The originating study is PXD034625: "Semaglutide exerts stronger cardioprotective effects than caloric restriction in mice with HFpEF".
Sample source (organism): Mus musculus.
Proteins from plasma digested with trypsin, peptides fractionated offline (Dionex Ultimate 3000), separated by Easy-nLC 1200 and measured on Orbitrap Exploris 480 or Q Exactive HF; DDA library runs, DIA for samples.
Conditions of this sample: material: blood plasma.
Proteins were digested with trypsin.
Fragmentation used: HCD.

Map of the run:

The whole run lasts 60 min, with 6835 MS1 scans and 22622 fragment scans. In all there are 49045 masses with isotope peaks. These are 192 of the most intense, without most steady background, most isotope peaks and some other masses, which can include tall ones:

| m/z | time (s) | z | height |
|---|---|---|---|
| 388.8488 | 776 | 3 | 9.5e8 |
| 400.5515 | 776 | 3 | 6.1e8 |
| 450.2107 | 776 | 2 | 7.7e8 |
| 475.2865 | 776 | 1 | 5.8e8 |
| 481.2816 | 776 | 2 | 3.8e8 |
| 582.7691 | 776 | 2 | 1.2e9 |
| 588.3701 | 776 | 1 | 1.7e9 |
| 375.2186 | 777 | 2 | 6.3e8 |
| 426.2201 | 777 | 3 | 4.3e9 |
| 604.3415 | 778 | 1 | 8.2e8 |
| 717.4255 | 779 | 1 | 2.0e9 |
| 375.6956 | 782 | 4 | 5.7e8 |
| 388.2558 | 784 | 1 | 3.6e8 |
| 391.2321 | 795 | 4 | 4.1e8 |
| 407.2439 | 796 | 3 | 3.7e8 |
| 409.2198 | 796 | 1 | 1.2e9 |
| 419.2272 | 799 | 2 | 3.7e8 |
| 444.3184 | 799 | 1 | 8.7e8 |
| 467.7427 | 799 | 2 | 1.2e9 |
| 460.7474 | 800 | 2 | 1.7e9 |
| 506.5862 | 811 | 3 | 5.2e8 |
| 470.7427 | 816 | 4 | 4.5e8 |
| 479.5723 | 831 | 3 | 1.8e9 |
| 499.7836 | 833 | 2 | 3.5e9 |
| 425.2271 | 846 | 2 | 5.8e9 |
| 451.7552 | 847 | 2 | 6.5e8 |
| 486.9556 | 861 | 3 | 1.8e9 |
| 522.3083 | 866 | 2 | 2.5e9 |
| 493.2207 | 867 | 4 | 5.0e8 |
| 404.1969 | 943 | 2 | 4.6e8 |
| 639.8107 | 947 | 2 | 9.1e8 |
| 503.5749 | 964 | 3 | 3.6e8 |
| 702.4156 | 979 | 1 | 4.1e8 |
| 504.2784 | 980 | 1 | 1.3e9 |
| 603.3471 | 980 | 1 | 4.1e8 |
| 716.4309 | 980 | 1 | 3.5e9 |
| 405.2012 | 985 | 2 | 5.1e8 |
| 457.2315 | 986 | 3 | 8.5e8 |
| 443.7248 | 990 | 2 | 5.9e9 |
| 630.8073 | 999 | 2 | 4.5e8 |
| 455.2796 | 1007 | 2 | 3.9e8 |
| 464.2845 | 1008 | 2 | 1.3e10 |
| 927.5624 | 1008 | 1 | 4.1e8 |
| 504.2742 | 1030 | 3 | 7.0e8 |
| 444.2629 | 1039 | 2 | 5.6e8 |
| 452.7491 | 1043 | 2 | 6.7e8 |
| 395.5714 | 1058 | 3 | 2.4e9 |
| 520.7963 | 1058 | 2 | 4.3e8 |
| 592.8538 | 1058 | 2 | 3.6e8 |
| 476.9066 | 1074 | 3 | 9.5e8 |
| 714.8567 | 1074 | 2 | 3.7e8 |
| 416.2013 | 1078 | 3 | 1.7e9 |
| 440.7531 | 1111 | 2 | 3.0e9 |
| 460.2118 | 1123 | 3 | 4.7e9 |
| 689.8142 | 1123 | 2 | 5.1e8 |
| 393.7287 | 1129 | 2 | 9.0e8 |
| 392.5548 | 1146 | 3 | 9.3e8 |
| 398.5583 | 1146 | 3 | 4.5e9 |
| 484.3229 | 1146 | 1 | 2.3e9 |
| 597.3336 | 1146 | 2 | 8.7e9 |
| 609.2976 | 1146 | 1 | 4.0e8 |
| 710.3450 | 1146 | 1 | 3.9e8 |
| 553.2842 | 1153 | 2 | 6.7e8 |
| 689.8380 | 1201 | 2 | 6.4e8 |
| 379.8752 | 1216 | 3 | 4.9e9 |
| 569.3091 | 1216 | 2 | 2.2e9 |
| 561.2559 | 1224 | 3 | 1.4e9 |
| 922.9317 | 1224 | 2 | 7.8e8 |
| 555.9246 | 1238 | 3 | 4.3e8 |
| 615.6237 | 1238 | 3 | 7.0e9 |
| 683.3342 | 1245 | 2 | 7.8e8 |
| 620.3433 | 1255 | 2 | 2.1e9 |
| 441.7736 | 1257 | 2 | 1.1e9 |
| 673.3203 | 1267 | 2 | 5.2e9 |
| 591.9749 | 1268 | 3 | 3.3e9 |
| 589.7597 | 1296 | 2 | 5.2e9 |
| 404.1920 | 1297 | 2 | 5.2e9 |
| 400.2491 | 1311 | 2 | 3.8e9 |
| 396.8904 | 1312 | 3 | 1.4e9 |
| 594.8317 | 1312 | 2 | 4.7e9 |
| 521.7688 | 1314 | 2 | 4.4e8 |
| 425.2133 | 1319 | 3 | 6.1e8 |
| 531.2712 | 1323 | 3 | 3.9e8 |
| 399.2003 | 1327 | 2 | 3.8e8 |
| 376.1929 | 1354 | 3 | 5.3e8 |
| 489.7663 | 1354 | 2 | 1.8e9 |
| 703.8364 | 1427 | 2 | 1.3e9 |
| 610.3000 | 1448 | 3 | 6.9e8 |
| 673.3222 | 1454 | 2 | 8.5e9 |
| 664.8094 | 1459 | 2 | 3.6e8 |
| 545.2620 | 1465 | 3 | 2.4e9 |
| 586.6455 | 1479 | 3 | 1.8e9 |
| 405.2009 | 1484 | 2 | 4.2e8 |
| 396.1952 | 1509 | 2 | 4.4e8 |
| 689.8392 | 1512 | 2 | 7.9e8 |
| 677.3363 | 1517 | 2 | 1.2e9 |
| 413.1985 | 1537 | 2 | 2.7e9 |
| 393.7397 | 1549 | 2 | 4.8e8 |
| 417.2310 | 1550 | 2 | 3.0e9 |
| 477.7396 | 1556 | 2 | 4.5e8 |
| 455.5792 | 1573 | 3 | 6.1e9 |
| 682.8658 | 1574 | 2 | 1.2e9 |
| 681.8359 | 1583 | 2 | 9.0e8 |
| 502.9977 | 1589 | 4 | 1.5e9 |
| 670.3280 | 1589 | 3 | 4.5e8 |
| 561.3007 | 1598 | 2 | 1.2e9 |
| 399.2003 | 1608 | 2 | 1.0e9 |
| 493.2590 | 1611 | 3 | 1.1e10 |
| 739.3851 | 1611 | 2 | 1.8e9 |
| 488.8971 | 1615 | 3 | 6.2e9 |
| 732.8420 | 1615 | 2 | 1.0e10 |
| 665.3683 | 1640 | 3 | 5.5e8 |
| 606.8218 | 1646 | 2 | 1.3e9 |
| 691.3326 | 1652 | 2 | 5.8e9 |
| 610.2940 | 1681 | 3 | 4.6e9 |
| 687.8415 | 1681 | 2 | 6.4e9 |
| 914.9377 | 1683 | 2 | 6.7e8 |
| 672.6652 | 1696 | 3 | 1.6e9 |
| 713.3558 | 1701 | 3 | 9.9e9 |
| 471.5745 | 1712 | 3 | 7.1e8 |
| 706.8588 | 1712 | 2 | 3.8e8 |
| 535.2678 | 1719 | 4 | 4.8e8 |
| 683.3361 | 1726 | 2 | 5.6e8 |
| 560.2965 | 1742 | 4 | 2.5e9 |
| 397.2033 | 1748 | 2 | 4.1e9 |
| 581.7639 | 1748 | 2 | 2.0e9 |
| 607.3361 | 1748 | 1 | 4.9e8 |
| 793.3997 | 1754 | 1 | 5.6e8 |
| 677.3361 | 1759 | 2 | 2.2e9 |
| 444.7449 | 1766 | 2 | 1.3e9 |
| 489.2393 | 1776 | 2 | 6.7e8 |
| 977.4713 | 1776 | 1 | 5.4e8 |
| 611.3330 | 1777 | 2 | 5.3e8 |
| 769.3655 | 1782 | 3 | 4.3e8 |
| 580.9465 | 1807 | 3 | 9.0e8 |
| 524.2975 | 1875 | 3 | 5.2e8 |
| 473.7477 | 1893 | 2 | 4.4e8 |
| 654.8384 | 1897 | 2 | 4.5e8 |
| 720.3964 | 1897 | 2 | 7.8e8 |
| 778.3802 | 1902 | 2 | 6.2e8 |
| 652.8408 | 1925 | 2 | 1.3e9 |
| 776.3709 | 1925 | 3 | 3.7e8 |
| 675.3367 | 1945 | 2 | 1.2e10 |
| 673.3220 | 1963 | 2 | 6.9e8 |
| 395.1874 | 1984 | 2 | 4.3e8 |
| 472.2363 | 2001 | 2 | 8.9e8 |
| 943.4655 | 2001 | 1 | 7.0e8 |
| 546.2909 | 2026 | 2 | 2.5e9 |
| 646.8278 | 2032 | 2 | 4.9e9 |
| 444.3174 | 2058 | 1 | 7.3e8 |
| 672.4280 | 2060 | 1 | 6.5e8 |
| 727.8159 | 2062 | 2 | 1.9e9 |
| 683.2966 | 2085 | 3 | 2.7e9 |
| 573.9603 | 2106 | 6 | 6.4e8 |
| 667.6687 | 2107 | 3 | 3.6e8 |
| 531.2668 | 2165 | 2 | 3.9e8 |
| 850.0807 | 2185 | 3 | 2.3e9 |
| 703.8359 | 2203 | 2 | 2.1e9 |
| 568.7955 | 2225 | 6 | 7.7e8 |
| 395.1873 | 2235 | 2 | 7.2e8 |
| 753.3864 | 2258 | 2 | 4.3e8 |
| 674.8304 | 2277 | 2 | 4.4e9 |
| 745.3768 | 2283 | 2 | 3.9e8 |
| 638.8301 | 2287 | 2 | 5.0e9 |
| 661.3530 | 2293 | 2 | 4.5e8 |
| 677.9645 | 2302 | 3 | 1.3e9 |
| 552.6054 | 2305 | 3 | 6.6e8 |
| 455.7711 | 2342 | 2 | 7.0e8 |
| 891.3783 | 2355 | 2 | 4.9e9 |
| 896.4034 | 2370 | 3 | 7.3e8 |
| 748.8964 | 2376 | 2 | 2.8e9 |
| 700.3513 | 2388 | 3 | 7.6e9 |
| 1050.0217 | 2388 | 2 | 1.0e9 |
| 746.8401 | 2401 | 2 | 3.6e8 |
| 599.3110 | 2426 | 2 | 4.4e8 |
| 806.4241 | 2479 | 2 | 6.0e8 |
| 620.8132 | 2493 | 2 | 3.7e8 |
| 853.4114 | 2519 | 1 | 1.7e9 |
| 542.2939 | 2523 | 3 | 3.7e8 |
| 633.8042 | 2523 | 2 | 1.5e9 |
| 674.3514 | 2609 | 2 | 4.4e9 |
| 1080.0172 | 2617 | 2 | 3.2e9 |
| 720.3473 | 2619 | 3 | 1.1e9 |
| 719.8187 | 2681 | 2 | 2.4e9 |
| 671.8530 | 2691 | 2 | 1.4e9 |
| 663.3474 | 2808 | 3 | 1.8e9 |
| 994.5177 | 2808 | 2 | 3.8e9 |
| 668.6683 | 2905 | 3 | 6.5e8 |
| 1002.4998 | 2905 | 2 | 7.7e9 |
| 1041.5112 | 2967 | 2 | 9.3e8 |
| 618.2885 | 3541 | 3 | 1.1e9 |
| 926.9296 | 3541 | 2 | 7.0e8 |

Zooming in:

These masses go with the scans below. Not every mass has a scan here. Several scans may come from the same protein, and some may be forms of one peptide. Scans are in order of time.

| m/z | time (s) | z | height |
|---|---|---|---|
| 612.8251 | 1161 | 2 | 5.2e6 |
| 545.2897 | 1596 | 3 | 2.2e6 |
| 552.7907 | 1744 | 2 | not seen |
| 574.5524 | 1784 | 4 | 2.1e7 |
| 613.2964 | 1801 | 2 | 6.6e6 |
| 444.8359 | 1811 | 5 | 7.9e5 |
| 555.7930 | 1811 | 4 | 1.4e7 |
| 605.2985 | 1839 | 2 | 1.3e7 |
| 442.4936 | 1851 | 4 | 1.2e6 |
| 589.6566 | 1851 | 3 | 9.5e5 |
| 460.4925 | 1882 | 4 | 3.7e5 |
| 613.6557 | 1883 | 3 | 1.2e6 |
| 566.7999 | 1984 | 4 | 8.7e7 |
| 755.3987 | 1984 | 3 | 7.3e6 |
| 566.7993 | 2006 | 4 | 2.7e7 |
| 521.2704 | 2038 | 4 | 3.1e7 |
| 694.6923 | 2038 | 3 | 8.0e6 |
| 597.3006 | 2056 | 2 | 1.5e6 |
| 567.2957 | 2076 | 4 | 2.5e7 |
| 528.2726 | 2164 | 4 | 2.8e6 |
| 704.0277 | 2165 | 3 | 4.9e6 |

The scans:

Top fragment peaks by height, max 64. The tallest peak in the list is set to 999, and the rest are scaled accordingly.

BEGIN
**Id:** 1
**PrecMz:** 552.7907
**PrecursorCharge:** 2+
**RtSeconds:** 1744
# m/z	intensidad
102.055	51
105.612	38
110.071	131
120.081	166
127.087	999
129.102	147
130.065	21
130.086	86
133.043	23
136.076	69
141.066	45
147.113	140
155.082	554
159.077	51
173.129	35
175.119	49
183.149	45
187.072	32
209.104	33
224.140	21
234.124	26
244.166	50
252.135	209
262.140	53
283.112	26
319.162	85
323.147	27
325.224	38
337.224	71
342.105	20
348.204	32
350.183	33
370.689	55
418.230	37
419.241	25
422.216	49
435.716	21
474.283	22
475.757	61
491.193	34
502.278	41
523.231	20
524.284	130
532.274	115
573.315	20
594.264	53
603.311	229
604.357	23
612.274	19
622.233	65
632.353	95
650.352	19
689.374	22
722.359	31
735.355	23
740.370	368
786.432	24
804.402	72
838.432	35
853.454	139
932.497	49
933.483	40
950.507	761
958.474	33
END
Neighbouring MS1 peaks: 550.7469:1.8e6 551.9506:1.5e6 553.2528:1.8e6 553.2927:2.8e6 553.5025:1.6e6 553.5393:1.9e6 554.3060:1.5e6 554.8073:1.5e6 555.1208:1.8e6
Fragment annotation: y1 +K 147.113; y2 +D 262.140; y3 +G 319.162; y4 +V 418.230; y5 +N 532.274; y6 +A 603.311; y7 +H 740.370; y7++ 370.689; y8 +I 853.454; y9 +P 950.507; y9++ 475.757; y10++ +P 524.284; b2 +GP 155.082; b3 +P 252.135; b5 +IH 502.278; b6 +A 573.315; b8 +NV 786.432; b10 +GD 958.474; y1-H2O 129.102; y1-NH3 130.086; y7-H2O 722.359; y9-H2O 932.497; y9-NH3 933.483; b3-H2O 234.124; a2 127.087; a3 224.140; a5 474.283; int. HA 209.104; int. HAN 323.147; int. PIH 348.204; int. PIHA 419.241; int. HANV 422.216; int. PIHANV 632.353; Imm-H 110.071
Match: GPPIHANVGDK
Est. probability: 0.99
Runners-up: none
Source protein: Ceruloplasmin (Cp, Q61147)

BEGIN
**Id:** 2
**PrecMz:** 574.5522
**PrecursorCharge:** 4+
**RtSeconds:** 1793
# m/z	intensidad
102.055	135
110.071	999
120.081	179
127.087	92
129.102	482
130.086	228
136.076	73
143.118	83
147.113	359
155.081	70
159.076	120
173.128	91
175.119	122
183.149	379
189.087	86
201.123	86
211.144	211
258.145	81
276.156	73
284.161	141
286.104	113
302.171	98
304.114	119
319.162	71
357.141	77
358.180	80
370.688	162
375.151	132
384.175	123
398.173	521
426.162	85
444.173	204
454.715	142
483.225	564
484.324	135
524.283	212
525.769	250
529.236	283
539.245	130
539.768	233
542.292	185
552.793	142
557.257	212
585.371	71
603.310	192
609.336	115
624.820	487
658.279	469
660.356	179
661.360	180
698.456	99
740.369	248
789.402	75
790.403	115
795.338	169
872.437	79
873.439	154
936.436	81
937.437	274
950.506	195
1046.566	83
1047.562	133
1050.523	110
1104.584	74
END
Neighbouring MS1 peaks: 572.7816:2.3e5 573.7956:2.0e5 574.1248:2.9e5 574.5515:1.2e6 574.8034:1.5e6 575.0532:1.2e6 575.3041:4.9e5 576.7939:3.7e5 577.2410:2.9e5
Against scan 1, the neutral mass is about 1190.61 Da heavier. Shared peaks include scan 1's y1, y3, y6, y7, y7++, y9 and y10++.
Fragment annotation: y1 +K 147.113; y3 +GD 319.162; y6 +ANV 603.310; y7 +H 740.369; y7++ 370.688; y9 +PI 950.506; y10 +P 1047.562; y10++ 524.283; y11 +G 1104.584; y11++ 552.793; y12++ +L 609.336; b4 529.236; b5 +E 658.279; b6 +H 795.338; b6++ 398.173; b7++ +L 454.715; b8++ +G 483.225; b9++ +I 539.768; b11++ +LG 624.820; y1-H2O 129.102; y1-NH3 130.086; int. GP-CO 127.087; int. GP 155.081; int. PI-CO 183.149; int. PI 211.144; Imm-E 102.055; Imm-H 110.071
Match: (+57.02)-RAEDEHLGILGPPIHANVGDK
Est. probability: 0.55
Runners-up: RAE(+57.02)DEHLGILGPPIHANVGDK 0.15; other 0.30
Positional isomers that this scan does not fully resolve.
Source protein: Ceruloplasmin (Cp, Q61147), if the peptide is right

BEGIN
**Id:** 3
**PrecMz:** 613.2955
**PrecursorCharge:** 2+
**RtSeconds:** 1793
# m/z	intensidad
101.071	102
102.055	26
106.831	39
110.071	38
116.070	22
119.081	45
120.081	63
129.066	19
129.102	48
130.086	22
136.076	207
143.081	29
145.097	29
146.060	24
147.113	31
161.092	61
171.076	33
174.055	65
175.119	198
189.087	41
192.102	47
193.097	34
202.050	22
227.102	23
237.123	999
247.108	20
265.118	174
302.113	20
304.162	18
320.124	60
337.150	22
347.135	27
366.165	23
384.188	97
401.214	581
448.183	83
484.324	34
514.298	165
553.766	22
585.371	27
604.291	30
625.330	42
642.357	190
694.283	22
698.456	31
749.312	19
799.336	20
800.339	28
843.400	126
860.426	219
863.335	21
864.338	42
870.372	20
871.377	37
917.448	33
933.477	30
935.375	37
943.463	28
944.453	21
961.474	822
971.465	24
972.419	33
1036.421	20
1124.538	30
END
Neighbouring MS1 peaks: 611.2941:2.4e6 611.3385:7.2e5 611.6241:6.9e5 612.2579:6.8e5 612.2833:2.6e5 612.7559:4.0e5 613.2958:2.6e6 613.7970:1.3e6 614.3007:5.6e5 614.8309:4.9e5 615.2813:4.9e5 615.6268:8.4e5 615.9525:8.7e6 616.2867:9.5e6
Fragment annotation: y1 +R 175.119; y2 +E 304.162; y3 +P 401.214; y4 +I 514.298; y5 +Q 642.357; y6 +W(+31.99) 860.426; y7 +T 961.474; y8 +Y 1124.538; b2 +TY 265.118; b3 +T 366.165; y3-NH3 384.188; y5-NH3 625.330; y6-NH3 843.400; y7-H2O 943.463; y7-NH3 944.453; y8-H2O++ 553.766; b2-H2O 247.108; b5-H2O 694.283; a2 237.123; precursor-H2O++ 604.291; int. PE 227.102; int. TW(+31.99)-H2O 302.113; int. TW(+31.99) 320.124; int. W(+31.99)Q 347.135; int. TW(+31.99)Q 448.183; Imm-Q 101.071; Imm-E 102.055; Imm-Y 136.076
Match: TYTW(+31.99)QIPER
Est. probability: 0.90
Runners-up: none
Source protein: Ceruloplasmin (Cp, Q61147)

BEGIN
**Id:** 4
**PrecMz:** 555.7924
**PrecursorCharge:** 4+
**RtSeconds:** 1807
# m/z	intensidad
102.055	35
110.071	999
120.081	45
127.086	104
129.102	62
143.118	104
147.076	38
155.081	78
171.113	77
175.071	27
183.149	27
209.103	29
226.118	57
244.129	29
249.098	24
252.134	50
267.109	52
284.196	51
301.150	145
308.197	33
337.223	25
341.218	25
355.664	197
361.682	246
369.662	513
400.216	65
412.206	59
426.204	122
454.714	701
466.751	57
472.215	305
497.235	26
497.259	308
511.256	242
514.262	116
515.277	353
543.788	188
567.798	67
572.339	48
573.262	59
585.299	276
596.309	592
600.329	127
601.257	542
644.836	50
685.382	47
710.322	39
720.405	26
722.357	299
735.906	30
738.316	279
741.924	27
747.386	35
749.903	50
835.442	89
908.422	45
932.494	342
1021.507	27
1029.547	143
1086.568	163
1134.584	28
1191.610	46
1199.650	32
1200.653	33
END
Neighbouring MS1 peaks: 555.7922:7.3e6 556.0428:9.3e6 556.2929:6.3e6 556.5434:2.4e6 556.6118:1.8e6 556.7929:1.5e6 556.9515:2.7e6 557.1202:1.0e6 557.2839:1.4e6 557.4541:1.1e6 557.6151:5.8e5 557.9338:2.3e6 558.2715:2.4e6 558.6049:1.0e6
Fragment annotation: y2 +D(-18.01)K 244.129; y3 +G 301.150; y4 +V 400.216; y5 +N 514.262; y6 +A 585.299; y7 +H 722.357; y7++ 361.682; y8 +I 835.442; y9 +P 932.494; y9++ 466.751; y10 +P 1029.547; y10++ 515.277; y11 +G 1086.568; y11++ 543.788; y12 +L 1199.650; y12++ 600.329; y14++ +GI 685.382; y15++ +L 741.924; b4 472.215; b5 +E 601.257; b6 +H 738.316; b6++ 369.662; b7++ +L 426.204; b8 +G 908.422; b8++ 454.714; b9 +I 1021.507; b9++ 511.256; b10 +L 1134.584; b10++ 567.798; b11 +G 1191.610; b11++ 596.309; b12++ +P 644.836; b14++ +PI 749.903; y1-H2O 129.102; y2-H2O 226.118; y5-NH3 497.235; a5 573.262; a6 710.322; int. GP-CO 127.086; int. LG-CO 143.118; int. GP 155.081; int. LG 171.113; int. HA 209.103; int. EH-H2O 249.098; int. GPP 252.134; int. EH 267.109; int. LGI 284.196; int. PPI 308.197; int. GILG 341.218; Imm-E 102.055; Imm-H 110.071; y12 iso1 1200.653
Match: RAEDEHLGILGPPIHANVGD(-18.01)K
Est. probability: 0.90
Runners-up: none
Source protein: Ceruloplasmin (Cp, Q61147)

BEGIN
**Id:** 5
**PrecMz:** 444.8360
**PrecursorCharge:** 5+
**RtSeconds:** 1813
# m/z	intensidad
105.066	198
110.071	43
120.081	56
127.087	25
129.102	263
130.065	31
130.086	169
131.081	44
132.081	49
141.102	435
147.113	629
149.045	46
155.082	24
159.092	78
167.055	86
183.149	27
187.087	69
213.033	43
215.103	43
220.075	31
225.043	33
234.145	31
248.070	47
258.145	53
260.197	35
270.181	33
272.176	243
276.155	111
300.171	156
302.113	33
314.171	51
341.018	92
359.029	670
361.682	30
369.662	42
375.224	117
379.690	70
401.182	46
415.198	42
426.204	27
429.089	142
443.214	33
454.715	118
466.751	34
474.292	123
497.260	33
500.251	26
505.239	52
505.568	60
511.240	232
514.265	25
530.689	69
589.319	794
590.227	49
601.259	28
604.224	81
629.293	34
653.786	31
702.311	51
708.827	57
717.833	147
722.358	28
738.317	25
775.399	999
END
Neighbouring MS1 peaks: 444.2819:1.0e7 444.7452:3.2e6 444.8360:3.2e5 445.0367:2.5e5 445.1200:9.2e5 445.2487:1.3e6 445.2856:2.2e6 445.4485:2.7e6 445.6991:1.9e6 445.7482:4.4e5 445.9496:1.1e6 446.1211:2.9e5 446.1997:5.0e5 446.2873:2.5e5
Fragment annotation: y1 +K 147.113; y5 514.265; y7 +HA 722.358; y7++ 361.682; y9++ +PI 466.751; b5 601.259; b6 +H 738.317; b6++ 369.662; b7++ +L 426.204; b8++ +G 454.715; y1-H2O 129.102; y1-NH3 130.086; Imm-H 110.071
Match: RAEDEHLGILGPPIHANVGD(-18.01)K
Est. probability: 0.35
Runners-up: other 0.65
Source protein: Ceruloplasmin (Cp, Q61147), if the peptide is right

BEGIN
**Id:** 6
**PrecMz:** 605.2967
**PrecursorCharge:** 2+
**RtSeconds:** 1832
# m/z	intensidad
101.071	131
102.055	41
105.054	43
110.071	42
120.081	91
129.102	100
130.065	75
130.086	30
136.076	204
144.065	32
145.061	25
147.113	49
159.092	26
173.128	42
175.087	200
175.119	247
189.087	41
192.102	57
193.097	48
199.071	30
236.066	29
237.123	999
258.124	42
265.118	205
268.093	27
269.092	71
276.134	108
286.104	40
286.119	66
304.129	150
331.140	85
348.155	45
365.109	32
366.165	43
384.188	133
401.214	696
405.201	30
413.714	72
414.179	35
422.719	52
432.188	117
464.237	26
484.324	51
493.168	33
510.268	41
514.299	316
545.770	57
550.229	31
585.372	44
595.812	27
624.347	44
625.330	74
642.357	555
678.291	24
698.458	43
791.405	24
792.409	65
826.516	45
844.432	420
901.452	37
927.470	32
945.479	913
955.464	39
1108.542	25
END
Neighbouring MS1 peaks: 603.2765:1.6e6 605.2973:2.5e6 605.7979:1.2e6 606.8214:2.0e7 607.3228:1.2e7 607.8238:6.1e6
Relative to scan 3, the neutral mass is about 16.00 Da lighter. The peaks in common include scan 3's b2, b3, y1, y3, y4 and y5. Shifted by that mass: that scan's y6 to 844.432, y7 to 945.479, y8 to 1108.542.
Fragment annotation: y1 +R 175.119; y3 +PE 401.214; y4 +I 514.299; y5 +Q 642.357; y6 +W(+15.99) 844.432; y6++ 422.719; y7 +T 945.479; y8 +Y 1108.542; b2 +TY 265.118; b3 +T 366.165; y3-NH3 384.188; y5-H2O 624.347; y5-NH3 625.330; y6-H2O++ 413.714; y7-H2O 927.470; y7-H2O++ 464.237; y8-H2O++ 545.770; b3-H2O 348.155; b4-H2O 550.229; b5-H2O 678.291; a2 237.123; int. TW(+15.99)-CO 276.134; int. TW(+15.99)-H2O 286.119; int. TW(+15.99) 304.129; int. W(+15.99)Q 331.140; int. TW(+15.99)Q-H2O 414.179; int. TW(+15.99)Q 432.188; Imm-Q 101.071; Imm-E 102.055; Imm-Y 136.076; Imm-W 159.092
Match: TYTW(+15.99)QIPER
Est. probability: 0.90
Runners-up: none
Source protein: Ceruloplasmin (Cp, Q61147)

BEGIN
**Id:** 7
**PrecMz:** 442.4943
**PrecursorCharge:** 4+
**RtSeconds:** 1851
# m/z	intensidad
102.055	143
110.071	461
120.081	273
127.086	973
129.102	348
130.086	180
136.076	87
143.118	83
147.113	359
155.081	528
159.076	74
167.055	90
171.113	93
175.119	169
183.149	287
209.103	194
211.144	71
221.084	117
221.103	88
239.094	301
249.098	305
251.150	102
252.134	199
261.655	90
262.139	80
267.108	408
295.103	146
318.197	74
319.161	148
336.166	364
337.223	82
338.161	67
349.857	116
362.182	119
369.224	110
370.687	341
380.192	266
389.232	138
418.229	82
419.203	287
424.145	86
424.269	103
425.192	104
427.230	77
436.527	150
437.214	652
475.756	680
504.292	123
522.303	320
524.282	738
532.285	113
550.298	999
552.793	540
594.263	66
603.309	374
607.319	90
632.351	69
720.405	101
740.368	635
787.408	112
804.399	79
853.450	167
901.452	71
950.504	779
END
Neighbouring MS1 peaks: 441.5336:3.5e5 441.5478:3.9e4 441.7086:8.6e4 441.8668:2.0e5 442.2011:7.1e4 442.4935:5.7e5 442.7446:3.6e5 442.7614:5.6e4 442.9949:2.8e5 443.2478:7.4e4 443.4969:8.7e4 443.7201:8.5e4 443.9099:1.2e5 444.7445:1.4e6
Compared with scan 1, the neutral mass is about 662.38 Da heavier. Recurring here: that scan's y4, y6, y7, y7++, y8, y9, y9++ and y10++.
Fragment annotation: y1 +K 147.113; y2 +D 262.139; y3 +G 319.161; y4 +V 418.229; y6 +AN 603.309; y7 +H 740.368; y7++ 370.687; y8 +I 853.450; y8++ 427.230; y9 +P 950.504; y9++ 475.756; y10++ +P 524.282; y10+++ 349.857; y11++ +G 552.793; b2 +EH 267.108; b3 +L 380.192; b4 +G 437.214; b5 +I 550.298; b7 +LG 720.405; y1-H2O 129.102; y1-NH3 130.086; b2-H2O 249.098; b3-H2O 362.182; b4-H2O 419.203; b5-H2O 532.285; a1 102.055; a5 522.303; int. GP-CO 127.086; int. LG-CO 143.118; int. GP 155.081; int. LG 171.113; int. PI-CO 183.149; int. HA 209.103; int. PI 211.144; int. HL 251.150; int. GPP 252.134; int. PIHANV 632.351; Imm-H 110.071
Match: EHLGILGPPIHANVGDK
Est. probability: 0.99
Runners-up: none
Source protein: Ceruloplasmin (Cp, Q61147)

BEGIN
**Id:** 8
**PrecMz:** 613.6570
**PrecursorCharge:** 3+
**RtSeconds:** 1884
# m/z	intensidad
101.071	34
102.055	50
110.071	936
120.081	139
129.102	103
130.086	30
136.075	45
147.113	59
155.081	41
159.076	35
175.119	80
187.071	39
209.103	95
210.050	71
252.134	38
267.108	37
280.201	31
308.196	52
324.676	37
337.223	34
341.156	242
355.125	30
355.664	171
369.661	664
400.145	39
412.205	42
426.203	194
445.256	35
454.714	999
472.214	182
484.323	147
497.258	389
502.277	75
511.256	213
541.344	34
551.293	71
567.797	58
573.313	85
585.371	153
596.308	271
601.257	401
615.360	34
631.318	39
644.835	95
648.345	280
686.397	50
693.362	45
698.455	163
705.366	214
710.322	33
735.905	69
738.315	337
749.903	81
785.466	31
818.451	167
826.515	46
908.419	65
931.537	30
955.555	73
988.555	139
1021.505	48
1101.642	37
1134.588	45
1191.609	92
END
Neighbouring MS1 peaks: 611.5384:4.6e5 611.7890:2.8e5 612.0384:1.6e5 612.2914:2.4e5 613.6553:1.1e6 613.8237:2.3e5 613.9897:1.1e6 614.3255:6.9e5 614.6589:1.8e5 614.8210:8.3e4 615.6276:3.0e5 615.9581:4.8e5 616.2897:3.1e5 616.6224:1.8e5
Compared with scan 4, this peptide measures about 381.19 Da lighter. Shared peaks include scan 4's b9, b9++, b10, b10++, b11, b11++, b12++ and b14++. Moved by the same mass, divided by the ion's charge: scan 4's y7 to 341.156 (y3 here), y9 to 551.293 (y5 here), y10 to 648.345 (y6 here), y10++ to 324.676 (y6++ here), y11 to 705.366 (y7 here).
Fragment annotation: y3 +HAN 341.156; y5 +PI 551.293; y6 +P 648.345; y6++ 324.676; y7 +G 705.366; y8 +L 818.451; y9 +I 931.537; y10 +G 988.555; y11 +L 1101.642; b4 472.214; b5 +E 601.257; b6 +H 738.315; b6++ 369.661; b7++ +L 426.203; b8 +G 908.419; b8++ 454.714; b9 +I 1021.505; b9++ 511.256; b10 +L 1134.588; b10++ 567.797; b11 +G 1191.609; b11++ 596.308; b12++ +P 644.835; b13++ +P 693.362; b14++ +I 749.903; y2-NH3 187.071; y6-NH3 631.318; a6 710.322; int. GP 155.081; int. HA 209.103; int. GPP 252.134; int. EH 267.108; int. PPI 308.196; int. PPIH 445.256; Imm-E 102.055; Imm-H 110.071
Match: RAEDEHLGILGPPIHAN
Est. probability: 0.99
Runners-up: none
Source protein: Ceruloplasmin (Cp, Q61147)

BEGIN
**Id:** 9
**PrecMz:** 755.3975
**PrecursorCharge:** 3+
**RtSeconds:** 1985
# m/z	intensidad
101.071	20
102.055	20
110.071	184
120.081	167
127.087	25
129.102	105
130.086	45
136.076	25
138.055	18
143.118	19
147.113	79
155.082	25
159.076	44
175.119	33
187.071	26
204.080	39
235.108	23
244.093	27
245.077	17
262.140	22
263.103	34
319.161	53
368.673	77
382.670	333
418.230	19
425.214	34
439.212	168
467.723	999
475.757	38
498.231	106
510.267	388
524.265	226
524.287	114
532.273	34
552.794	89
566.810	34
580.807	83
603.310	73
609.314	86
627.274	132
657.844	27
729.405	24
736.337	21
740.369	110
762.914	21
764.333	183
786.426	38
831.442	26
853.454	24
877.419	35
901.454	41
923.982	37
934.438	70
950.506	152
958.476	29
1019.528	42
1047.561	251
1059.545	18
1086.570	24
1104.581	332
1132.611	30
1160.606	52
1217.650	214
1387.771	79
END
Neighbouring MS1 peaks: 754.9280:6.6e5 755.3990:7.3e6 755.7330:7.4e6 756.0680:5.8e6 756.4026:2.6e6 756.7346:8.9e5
Relative to scan 7, this peptide measures about 497.22 Da heavier. The peaks in common include that scan's y4, y6, y7, y8, y9, y9++, y10++ and y11++. Moved by the same mass: that scan's b2 to 764.333 (b6 here), b3 to 877.419 (b7 here), b4 to 934.438 (b8 here).
Fragment annotation: y1 +K 147.113; y2 +D 262.140; y3 +G 319.161; y4 +V 418.230; y5 +N 532.273; y6 +A 603.310; y7 +H 740.369; y8 +I 853.454; y9 +P 950.506; y9++ 475.757; y10 +P 1047.561; y10++ 524.287; y11 +G 1104.581; y11++ 552.794; y14 +GIL 1387.771; b4 498.231; b5 +E 627.274; b6 +H 764.333; b6++ 382.670; b7 +L 877.419; b7++ 439.212; b8 +G 934.438; b8++ 467.723; b9++ +I 524.265; b10 +L 1160.606; b10++ 580.807; b11++ +G 609.314; b12++ +P 657.844; b14++ +PI 762.914; b15++ +H 831.442; b17++ +AN 923.982; b20++ +VGD 1059.545; y1-H2O 129.102; y1-NH3 130.086; y11-H2O 1086.570; a6 736.337; a10 1132.611; int. GP-CO 127.087; int. GP 155.082; int. ED 245.077; Imm-E 102.055; Imm-H 110.071
Match: (+26.02)-RAEDEHLGILGPPIHANVGDK
Est. probability: 0.80
Runners-up: other 0.20
Source protein: Ceruloplasmin (Cp, Q61147), if the peptide is right

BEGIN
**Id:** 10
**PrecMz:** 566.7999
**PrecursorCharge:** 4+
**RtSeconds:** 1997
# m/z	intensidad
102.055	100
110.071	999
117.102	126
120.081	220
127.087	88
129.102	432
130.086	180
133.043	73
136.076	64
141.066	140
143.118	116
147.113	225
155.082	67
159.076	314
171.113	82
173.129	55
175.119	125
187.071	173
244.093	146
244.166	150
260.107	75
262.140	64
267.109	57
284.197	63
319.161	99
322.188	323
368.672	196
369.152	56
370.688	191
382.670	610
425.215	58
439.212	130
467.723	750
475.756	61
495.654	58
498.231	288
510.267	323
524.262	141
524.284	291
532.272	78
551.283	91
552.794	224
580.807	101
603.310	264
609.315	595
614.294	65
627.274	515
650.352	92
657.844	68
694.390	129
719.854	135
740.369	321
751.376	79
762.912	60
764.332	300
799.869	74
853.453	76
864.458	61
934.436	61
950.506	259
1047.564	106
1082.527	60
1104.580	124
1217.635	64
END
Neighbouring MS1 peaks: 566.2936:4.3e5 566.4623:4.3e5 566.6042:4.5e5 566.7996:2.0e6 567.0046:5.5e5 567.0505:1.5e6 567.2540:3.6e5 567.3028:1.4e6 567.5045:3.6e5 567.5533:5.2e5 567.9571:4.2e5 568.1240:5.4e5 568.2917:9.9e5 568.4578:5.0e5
Relative to scan 7, this peptide measures about 497.22 Da heavier. Recurring here: that scan's y6, y7, y7++, y8, y9, y9++, y10++ and y11++. Moved by the same mass: scan 7's b2 to 764.332 (b6 here), b4 to 934.436 (b8 here), b7 to 1217.635 (b11 here).
Fragment annotation: y1 +K 147.113; y2 +D 262.140; y3 +G 319.161; y5 +NV 532.272; y6 +A 603.310; y7 +H 740.369; y7++ 370.688; y8 +I 853.453; y9 +P 950.506; y9++ 475.756; y10 +P 1047.564; y10++ 524.284; y11 +G 1104.580; y11++ 552.794; y14++ +GIL 694.390; b4 498.231; b5 +E 627.274; b6 +H 764.332; b6++ 382.670; b7++ +L 439.212; b8 +G 934.436; b8++ 467.723; b9++ +I 524.262; b10++ +L 580.807; b11 +G 1217.635; b11++ 609.315; b12++ +P 657.844; b14++ +PI 762.912; y1-H2O 129.102; y1-NH3 130.086; int. GP-CO 127.087; int. LG-CO 143.118; int. GP 155.082; int. LG 171.113; int. EH 267.109; int. LGI 284.197; int. IHA 322.188; Imm-E 102.055; Imm-H 110.071
Match: (+26.02)-RAEDEHLGILGPPIHANVGDK
Est. probability: 0.75
Runners-up: other 0.25
Source protein: Ceruloplasmin (Cp, Q61147), if the peptide is right

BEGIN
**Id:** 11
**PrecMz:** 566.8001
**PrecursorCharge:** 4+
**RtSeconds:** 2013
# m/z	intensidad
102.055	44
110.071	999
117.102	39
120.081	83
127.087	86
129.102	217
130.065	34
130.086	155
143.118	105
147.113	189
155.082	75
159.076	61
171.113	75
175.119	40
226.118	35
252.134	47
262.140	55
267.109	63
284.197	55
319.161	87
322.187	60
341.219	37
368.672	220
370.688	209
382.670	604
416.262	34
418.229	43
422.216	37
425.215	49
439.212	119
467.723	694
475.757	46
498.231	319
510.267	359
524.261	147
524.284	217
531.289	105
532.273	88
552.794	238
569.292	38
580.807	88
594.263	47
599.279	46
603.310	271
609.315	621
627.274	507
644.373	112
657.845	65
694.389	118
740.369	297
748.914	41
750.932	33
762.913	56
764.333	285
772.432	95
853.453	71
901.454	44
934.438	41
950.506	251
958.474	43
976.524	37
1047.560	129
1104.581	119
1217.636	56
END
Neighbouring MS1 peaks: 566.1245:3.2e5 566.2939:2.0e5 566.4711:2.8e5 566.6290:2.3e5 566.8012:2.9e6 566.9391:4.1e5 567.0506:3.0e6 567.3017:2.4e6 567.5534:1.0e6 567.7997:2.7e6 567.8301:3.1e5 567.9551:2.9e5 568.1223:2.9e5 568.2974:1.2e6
Against scan 7, this peptide measures about 497.22 Da heavier. The peaks in common include that scan's y6, y7, y7++, y8, y9, y9++, y10++ and y11++. Shifted by that mass: scan 7's b2 to 764.333 (b6 here), b4 to 934.438 (b8 here), b7 to 1217.636 (b11 here).
Fragment annotation: y1 +K 147.113; y2 +D 262.140; y3 +G 319.161; y4 +V 418.229; y5 +N 532.273; y6 +A 603.310; y7 +H 740.369; y7++ 370.688; y8 +I 853.453; y9 +P 950.506; y9++ 475.757; y10 +P 1047.560; y10++ 524.284; y11 +G 1104.581; y11++ 552.794; y14++ +GIL 694.389; y15++ +L 750.932; b4 498.231; b5 +E 627.274; b6 +H 764.333; b6++ 382.670; b7++ +L 439.212; b8 +G 934.438; b8++ 467.723; b9++ +I 524.261; b10++ +L 580.807; b11 +G 1217.636; b11++ 609.315; b12++ +P 657.845; b14++ +PI 762.913; y1-H2O 129.102; y1-NH3 130.086; a5 599.279; int. GP-CO 127.087; int. LG-CO 143.118; int. GP 155.082; int. LG 171.113; int. GPP 252.134; int. EH 267.109; int. LGI 284.197; int. IHA 322.187; int. GILG 341.219; int. HANV 422.216; Imm-E 102.055; Imm-H 110.071
Match: (+26.02)-RAEDEHLGILGPPIHANVGDK
Est. probability: 0.75
Runners-up: other 0.25
Source protein: Ceruloplasmin (Cp, Q61147), if the peptide is right

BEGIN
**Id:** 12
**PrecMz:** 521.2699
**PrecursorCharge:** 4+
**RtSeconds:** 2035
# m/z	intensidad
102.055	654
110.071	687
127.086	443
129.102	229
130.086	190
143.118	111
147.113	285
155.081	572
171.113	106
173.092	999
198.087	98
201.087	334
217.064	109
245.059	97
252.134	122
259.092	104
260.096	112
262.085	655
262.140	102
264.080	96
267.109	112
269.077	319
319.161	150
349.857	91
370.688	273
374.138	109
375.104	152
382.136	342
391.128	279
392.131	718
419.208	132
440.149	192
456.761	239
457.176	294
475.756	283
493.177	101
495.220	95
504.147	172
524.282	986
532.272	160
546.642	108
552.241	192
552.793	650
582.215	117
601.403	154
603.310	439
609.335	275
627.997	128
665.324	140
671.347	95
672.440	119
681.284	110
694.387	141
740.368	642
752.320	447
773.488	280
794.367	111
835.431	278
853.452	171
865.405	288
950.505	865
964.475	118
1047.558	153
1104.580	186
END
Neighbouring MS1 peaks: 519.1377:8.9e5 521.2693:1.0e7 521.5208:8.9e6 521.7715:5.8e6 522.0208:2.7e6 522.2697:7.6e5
Relative to scan 7, this peptide measures about 315.10 Da heavier. Recurring here: scan 7's y7, y7++, y8, y9, y9++, y10++, y10+++ and y11++. Shifted by that mass: that scan's b2 to 582.215 (b5 here), b4 to 752.320 (b7 here), b5 to 865.405 (b8 here).
Fragment annotation: y1 +K 147.113; y2 +D 262.140; y3 +G 319.161; y5 +NV 532.272; y6 +A 603.310; y7 +H 740.368; y7++ 370.688; y8 +I 853.452; y9 +P 950.505; y9++ 475.756; y10 +P 1047.558; y10++ 524.282; y10+++ 349.857; y11 +G 1104.580; y11++ 552.793; y12++ +L 609.335; y14++ +GI 694.387; y16+++ +HL 546.642; y18+++ +DE 627.997; b2 +AE 201.087; b5 +DEH 582.215; b7 +LG 752.320; b8 +I 865.405; y1-H2O 129.102; y1-NH3 130.086; a2 173.092; int. GP-CO 127.086; int. LG-CO 143.118; int. GP 155.081; int. LG 171.113; int. GPP 252.134; int. EH 267.109; int. DEH 382.136; int. DEHL 495.220; Imm-E 102.055; Imm-H 110.071
Match: AEDEHLGILGPPIHANVGDK
Est. probability: 0.99
Runners-up: none
Source protein: Ceruloplasmin (Cp, Q61147)

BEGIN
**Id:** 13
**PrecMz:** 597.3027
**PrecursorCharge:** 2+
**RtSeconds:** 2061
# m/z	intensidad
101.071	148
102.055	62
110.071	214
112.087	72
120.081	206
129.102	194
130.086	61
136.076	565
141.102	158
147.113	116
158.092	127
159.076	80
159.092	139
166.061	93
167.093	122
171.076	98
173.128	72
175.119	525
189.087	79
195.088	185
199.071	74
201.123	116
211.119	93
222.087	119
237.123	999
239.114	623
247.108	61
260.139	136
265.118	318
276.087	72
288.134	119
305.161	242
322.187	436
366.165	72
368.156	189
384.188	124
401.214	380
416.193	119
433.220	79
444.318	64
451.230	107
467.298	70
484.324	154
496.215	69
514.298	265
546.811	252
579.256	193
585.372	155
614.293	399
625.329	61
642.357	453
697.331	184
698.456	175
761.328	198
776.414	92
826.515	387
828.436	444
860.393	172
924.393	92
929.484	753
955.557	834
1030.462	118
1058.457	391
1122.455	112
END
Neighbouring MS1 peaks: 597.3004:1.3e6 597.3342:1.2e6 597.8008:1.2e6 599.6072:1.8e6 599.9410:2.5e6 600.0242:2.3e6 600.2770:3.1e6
Compared with scan 6, the neutral mass is about 15.99 Da lighter. The peaks in common include scan 6's b2, b3, y1, y3, y4 and y5. Shifted by that mass: that scan's y6 to 828.436, y7 to 929.484.
Fragment annotation: y1 +R 175.119; y3 +PE 401.214; y4 +I 514.298; y5 +Q 642.357; y6 +W 828.436; y7 +T 929.484; b2 +TY 265.118; b3 +T 366.165; y1-NH3 158.092; y3-NH3 384.188; y5-NH3 625.329; b2-H2O 247.108; a2 237.123; int. TWQ 416.193; int. YTWQ 579.256; Imm-Q 101.071; Imm-E 102.055; Imm-R-NH3 112.087; Imm-Y 136.076; Imm-W 159.092
Match: TYTWQIPER
Est. probability: 0.99
Runners-up: none
Source protein: Ceruloplasmin (Cp, Q61147)
Probably mixed in: THEQLTPLVR (2+, m/z 597.34): b2 239.114; b3 368.156; y4 484.324; b4 496.215; y5 585.372; y6 698.456; y7 826.515; y8 955.557

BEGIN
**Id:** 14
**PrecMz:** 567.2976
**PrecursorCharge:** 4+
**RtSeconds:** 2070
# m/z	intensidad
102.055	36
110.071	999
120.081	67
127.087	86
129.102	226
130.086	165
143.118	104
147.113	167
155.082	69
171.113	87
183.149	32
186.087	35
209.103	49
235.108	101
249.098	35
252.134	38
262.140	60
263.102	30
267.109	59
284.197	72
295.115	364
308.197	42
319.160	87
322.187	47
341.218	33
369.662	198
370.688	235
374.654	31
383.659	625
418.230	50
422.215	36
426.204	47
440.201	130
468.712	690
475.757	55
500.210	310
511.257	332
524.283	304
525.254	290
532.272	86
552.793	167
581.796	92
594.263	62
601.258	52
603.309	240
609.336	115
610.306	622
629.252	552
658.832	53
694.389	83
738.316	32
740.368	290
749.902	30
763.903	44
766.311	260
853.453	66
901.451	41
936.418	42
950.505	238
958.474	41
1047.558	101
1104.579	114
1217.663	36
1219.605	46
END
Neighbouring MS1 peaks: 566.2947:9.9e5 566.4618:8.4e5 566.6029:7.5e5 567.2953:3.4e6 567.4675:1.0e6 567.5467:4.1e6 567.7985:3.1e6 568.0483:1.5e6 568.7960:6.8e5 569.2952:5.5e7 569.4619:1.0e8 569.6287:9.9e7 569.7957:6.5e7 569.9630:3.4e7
Against scan 12, this peptide measures about 184.11 Da heavier. The peaks in common include scan 12's y9, y9++, y10, y10++, y11, y11++, y12++ and y14++. Moved by the same mass: that scan's b5 to 766.311 (b6 here), b7 to 936.418 (b8 here).
Fragment annotation: y1 +K 147.113; y2 +D 262.140; y3 +G 319.160; y4 +V 418.230; y5 +N 532.272; y6 +A 603.309; y7 +H 740.368; y7++ 370.688; y8 +I 853.453; y9 +P 950.505; y9++ 475.757; y10 +P 1047.558; y10++ 524.283; y11 +G 1104.579; y11++ 552.793; y12 +L 1217.663; y12++ 609.336; y14++ +GI 694.389; b4 500.210; b5 +E 629.252; b6 +H 766.311; b6++ 383.659; b7++ +L 440.201; b8 +G 936.418; b8++ 468.712; b9++ +I 525.254; b10++ +L 581.796; b11 +G 1219.605; b11++ 610.306; b12++ +P 658.832; b14++ +PI 763.903; y1-H2O 129.102; y1-NH3 130.086; b6-H2O++ 374.654; a5 601.258; a6 738.316; int. GP-CO 127.087; int. LG-CO 143.118; int. GP 155.082; int. LG 171.113; int. AN 186.087; int. HA 209.103; int. EH-H2O 249.098; int. GPP 252.134; int. EH 267.109; int. LGI 284.197; int. PPI 308.197; int. IHA 322.187; int. GILG 341.218; int. HANV 422.215; Imm-E 102.055; Imm-H 110.071
Match: (+27.99)-RAEDEHLGILGPPIHANVGDK
Est. probability: 0.75
Runners-up: other 0.25
Source protein: Ceruloplasmin (Cp, Q61147), if the peptide is right

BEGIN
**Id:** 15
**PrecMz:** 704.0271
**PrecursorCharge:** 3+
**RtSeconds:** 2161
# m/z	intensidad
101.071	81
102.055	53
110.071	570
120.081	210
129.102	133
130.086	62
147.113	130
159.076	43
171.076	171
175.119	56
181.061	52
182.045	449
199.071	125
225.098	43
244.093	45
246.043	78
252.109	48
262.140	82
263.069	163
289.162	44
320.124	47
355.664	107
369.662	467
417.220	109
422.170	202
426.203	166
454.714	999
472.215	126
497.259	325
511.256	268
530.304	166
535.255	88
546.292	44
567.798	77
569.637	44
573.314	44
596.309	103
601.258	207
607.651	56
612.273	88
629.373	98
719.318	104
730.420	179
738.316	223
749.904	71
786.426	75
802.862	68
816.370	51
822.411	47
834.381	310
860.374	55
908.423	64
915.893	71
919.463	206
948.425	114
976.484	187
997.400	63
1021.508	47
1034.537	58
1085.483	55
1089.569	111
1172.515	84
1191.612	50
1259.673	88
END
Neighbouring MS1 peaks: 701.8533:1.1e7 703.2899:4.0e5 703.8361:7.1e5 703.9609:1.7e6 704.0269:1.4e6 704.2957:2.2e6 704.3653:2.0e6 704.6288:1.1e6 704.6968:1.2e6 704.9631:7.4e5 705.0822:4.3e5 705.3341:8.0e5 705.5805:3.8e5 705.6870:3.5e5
Relative to scan 8, this peptide measures about 271.11 Da heavier. Recurring here: scan 8's b8, b8++, b9, b9++, b10++, b11, b11++ and b14++. Shifted by that mass: scan 8's y3 to 612.273 (y6 here), y5 to 822.411 (y8 here), y6 to 919.463 (y9 here), y7 to 976.484 (y10 here), y8 to 1089.569 (y11 here).
Fragment annotation: y6 612.273; y8 +PI 822.411; y9 +P 919.463; y10 +G 976.484; y11 +L 1089.569; y13 +GI 1259.673; b4 472.215; b5 +E 601.258; b6 +H 738.316; b6++ 369.662; b7++ +L 426.203; b8 +G 908.423; b8++ 454.714; b9 +I 1021.508; b9++ 511.256; b10++ +L 567.798; b11 +G 1191.612; b11++ 596.309; b14++ +PPI 749.904; b7-NH3 834.381; Imm-E 102.055; Imm-H 110.071
Match: RAEDEHLGILGPPIHANVGD
Est. probability: 0.99
Runners-up: none
Source protein: Ceruloplasmin (Cp, Q61147)

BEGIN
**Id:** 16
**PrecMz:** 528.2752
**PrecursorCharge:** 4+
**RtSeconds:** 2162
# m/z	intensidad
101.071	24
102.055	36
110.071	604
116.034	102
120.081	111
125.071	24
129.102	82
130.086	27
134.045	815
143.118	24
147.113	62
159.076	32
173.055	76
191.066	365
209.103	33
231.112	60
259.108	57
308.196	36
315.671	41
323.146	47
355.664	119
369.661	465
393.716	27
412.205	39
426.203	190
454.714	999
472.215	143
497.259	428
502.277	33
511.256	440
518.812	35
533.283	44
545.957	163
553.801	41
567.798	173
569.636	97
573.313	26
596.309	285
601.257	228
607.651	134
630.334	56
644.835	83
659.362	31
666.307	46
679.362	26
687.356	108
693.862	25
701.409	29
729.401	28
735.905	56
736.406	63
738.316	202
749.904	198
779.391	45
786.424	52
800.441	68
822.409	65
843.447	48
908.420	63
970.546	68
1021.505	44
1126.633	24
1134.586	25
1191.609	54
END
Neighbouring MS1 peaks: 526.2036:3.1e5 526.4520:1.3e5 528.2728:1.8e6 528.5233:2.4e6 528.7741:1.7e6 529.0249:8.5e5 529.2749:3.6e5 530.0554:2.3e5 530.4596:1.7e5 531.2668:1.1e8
Same neutral mass as scan 15, in a different charge state and at about the same time. Shared peaks include that scan's b8++, b9, b9++, b10++, b11, b11++, b14++ and y8.
Fragment annotation: y1 +D 134.045; y2 +G 191.066; y8 822.409; y13++ 630.334; b4 472.215; b5 +E 601.257; b6 +H 738.316; b6++ 369.661; b7++ +L 426.203; b8 +G 908.420; b8++ 454.714; b9 +I 1021.505; b9++ 511.256; b10 +L 1134.586; b10++ 567.798; b11 +G 1191.609; b11++ 596.309; b12++ +P 644.835; b14++ +PI 749.904; b15+++ +H 545.957; b16+++ +A 569.636; b17+++ +N 607.651; y1-H2O 116.034; y2-H2O 173.055; int. HA 209.103; int. PPI 308.196; int. HAN 323.146; int. PIHAN 533.283; Imm-E 102.055; Imm-H 110.071
Match: RAEDEHLGILGPPIHANVGD
Est. probability: 0.99
Runners-up: none
Source protein: Ceruloplasmin (Cp, Q61147)

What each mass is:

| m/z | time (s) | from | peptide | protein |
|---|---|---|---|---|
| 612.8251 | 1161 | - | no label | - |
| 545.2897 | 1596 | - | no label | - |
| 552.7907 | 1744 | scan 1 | GPPIHANVGDK | Cp |
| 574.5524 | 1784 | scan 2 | (+57.02)-RAEDEHLGILGPPIHANVGDK (uncertain) | Cp, if the peptide is right |
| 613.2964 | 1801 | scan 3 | TYTW(+31.99)QIPER | Cp |
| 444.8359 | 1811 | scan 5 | RAEDEHLGILGPPIHANVGD(-18.01)K (only a guess) | Cp, if the peptide is right |
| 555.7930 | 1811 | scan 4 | RAEDEHLGILGPPIHANVGD(-18.01)K | Cp |
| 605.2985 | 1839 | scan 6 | TYTW(+15.99)QIPER | Cp |
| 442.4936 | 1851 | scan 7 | EHLGILGPPIHANVGDK | Cp |
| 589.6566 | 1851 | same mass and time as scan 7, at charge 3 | EHLGILGPPIHANVGDK | Cp |
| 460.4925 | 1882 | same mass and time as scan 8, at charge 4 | RAEDEHLGILGPPIHAN | Cp |
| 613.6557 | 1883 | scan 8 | RAEDEHLGILGPPIHAN | Cp |
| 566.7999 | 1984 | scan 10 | (+26.02)-RAEDEHLGILGPPIHANVGDK (uncertain) | Cp, if the peptide is right |
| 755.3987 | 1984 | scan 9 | (+26.02)-RAEDEHLGILGPPIHANVGDK (uncertain) | Cp, if the peptide is right |
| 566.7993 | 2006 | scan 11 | (+26.02)-RAEDEHLGILGPPIHANVGDK (uncertain) | Cp, if the peptide is right |
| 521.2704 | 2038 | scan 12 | AEDEHLGILGPPIHANVGDK | Cp |
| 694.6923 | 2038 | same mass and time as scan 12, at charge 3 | AEDEHLGILGPPIHANVGDK | Cp |
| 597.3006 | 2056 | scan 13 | TYTWQIPER | Cp |
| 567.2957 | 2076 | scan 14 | (+27.99)-RAEDEHLGILGPPIHANVGDK (uncertain) | Cp, if the peptide is right |
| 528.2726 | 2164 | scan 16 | RAEDEHLGILGPPIHANVGD | Cp |
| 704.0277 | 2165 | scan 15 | RAEDEHLGILGPPIHANVGD | Cp |

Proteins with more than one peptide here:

- Scans 1, 3, 4, 6, 7, 8, 12, 13, 15 and 16: 7 peptides of Ceruloplasmin (Cp, Q61147). These scans cover residues 794-814 and 851-859 of its 1061 residues. Scans 2, 5, 9, 10, 11 and 14 may belong here too.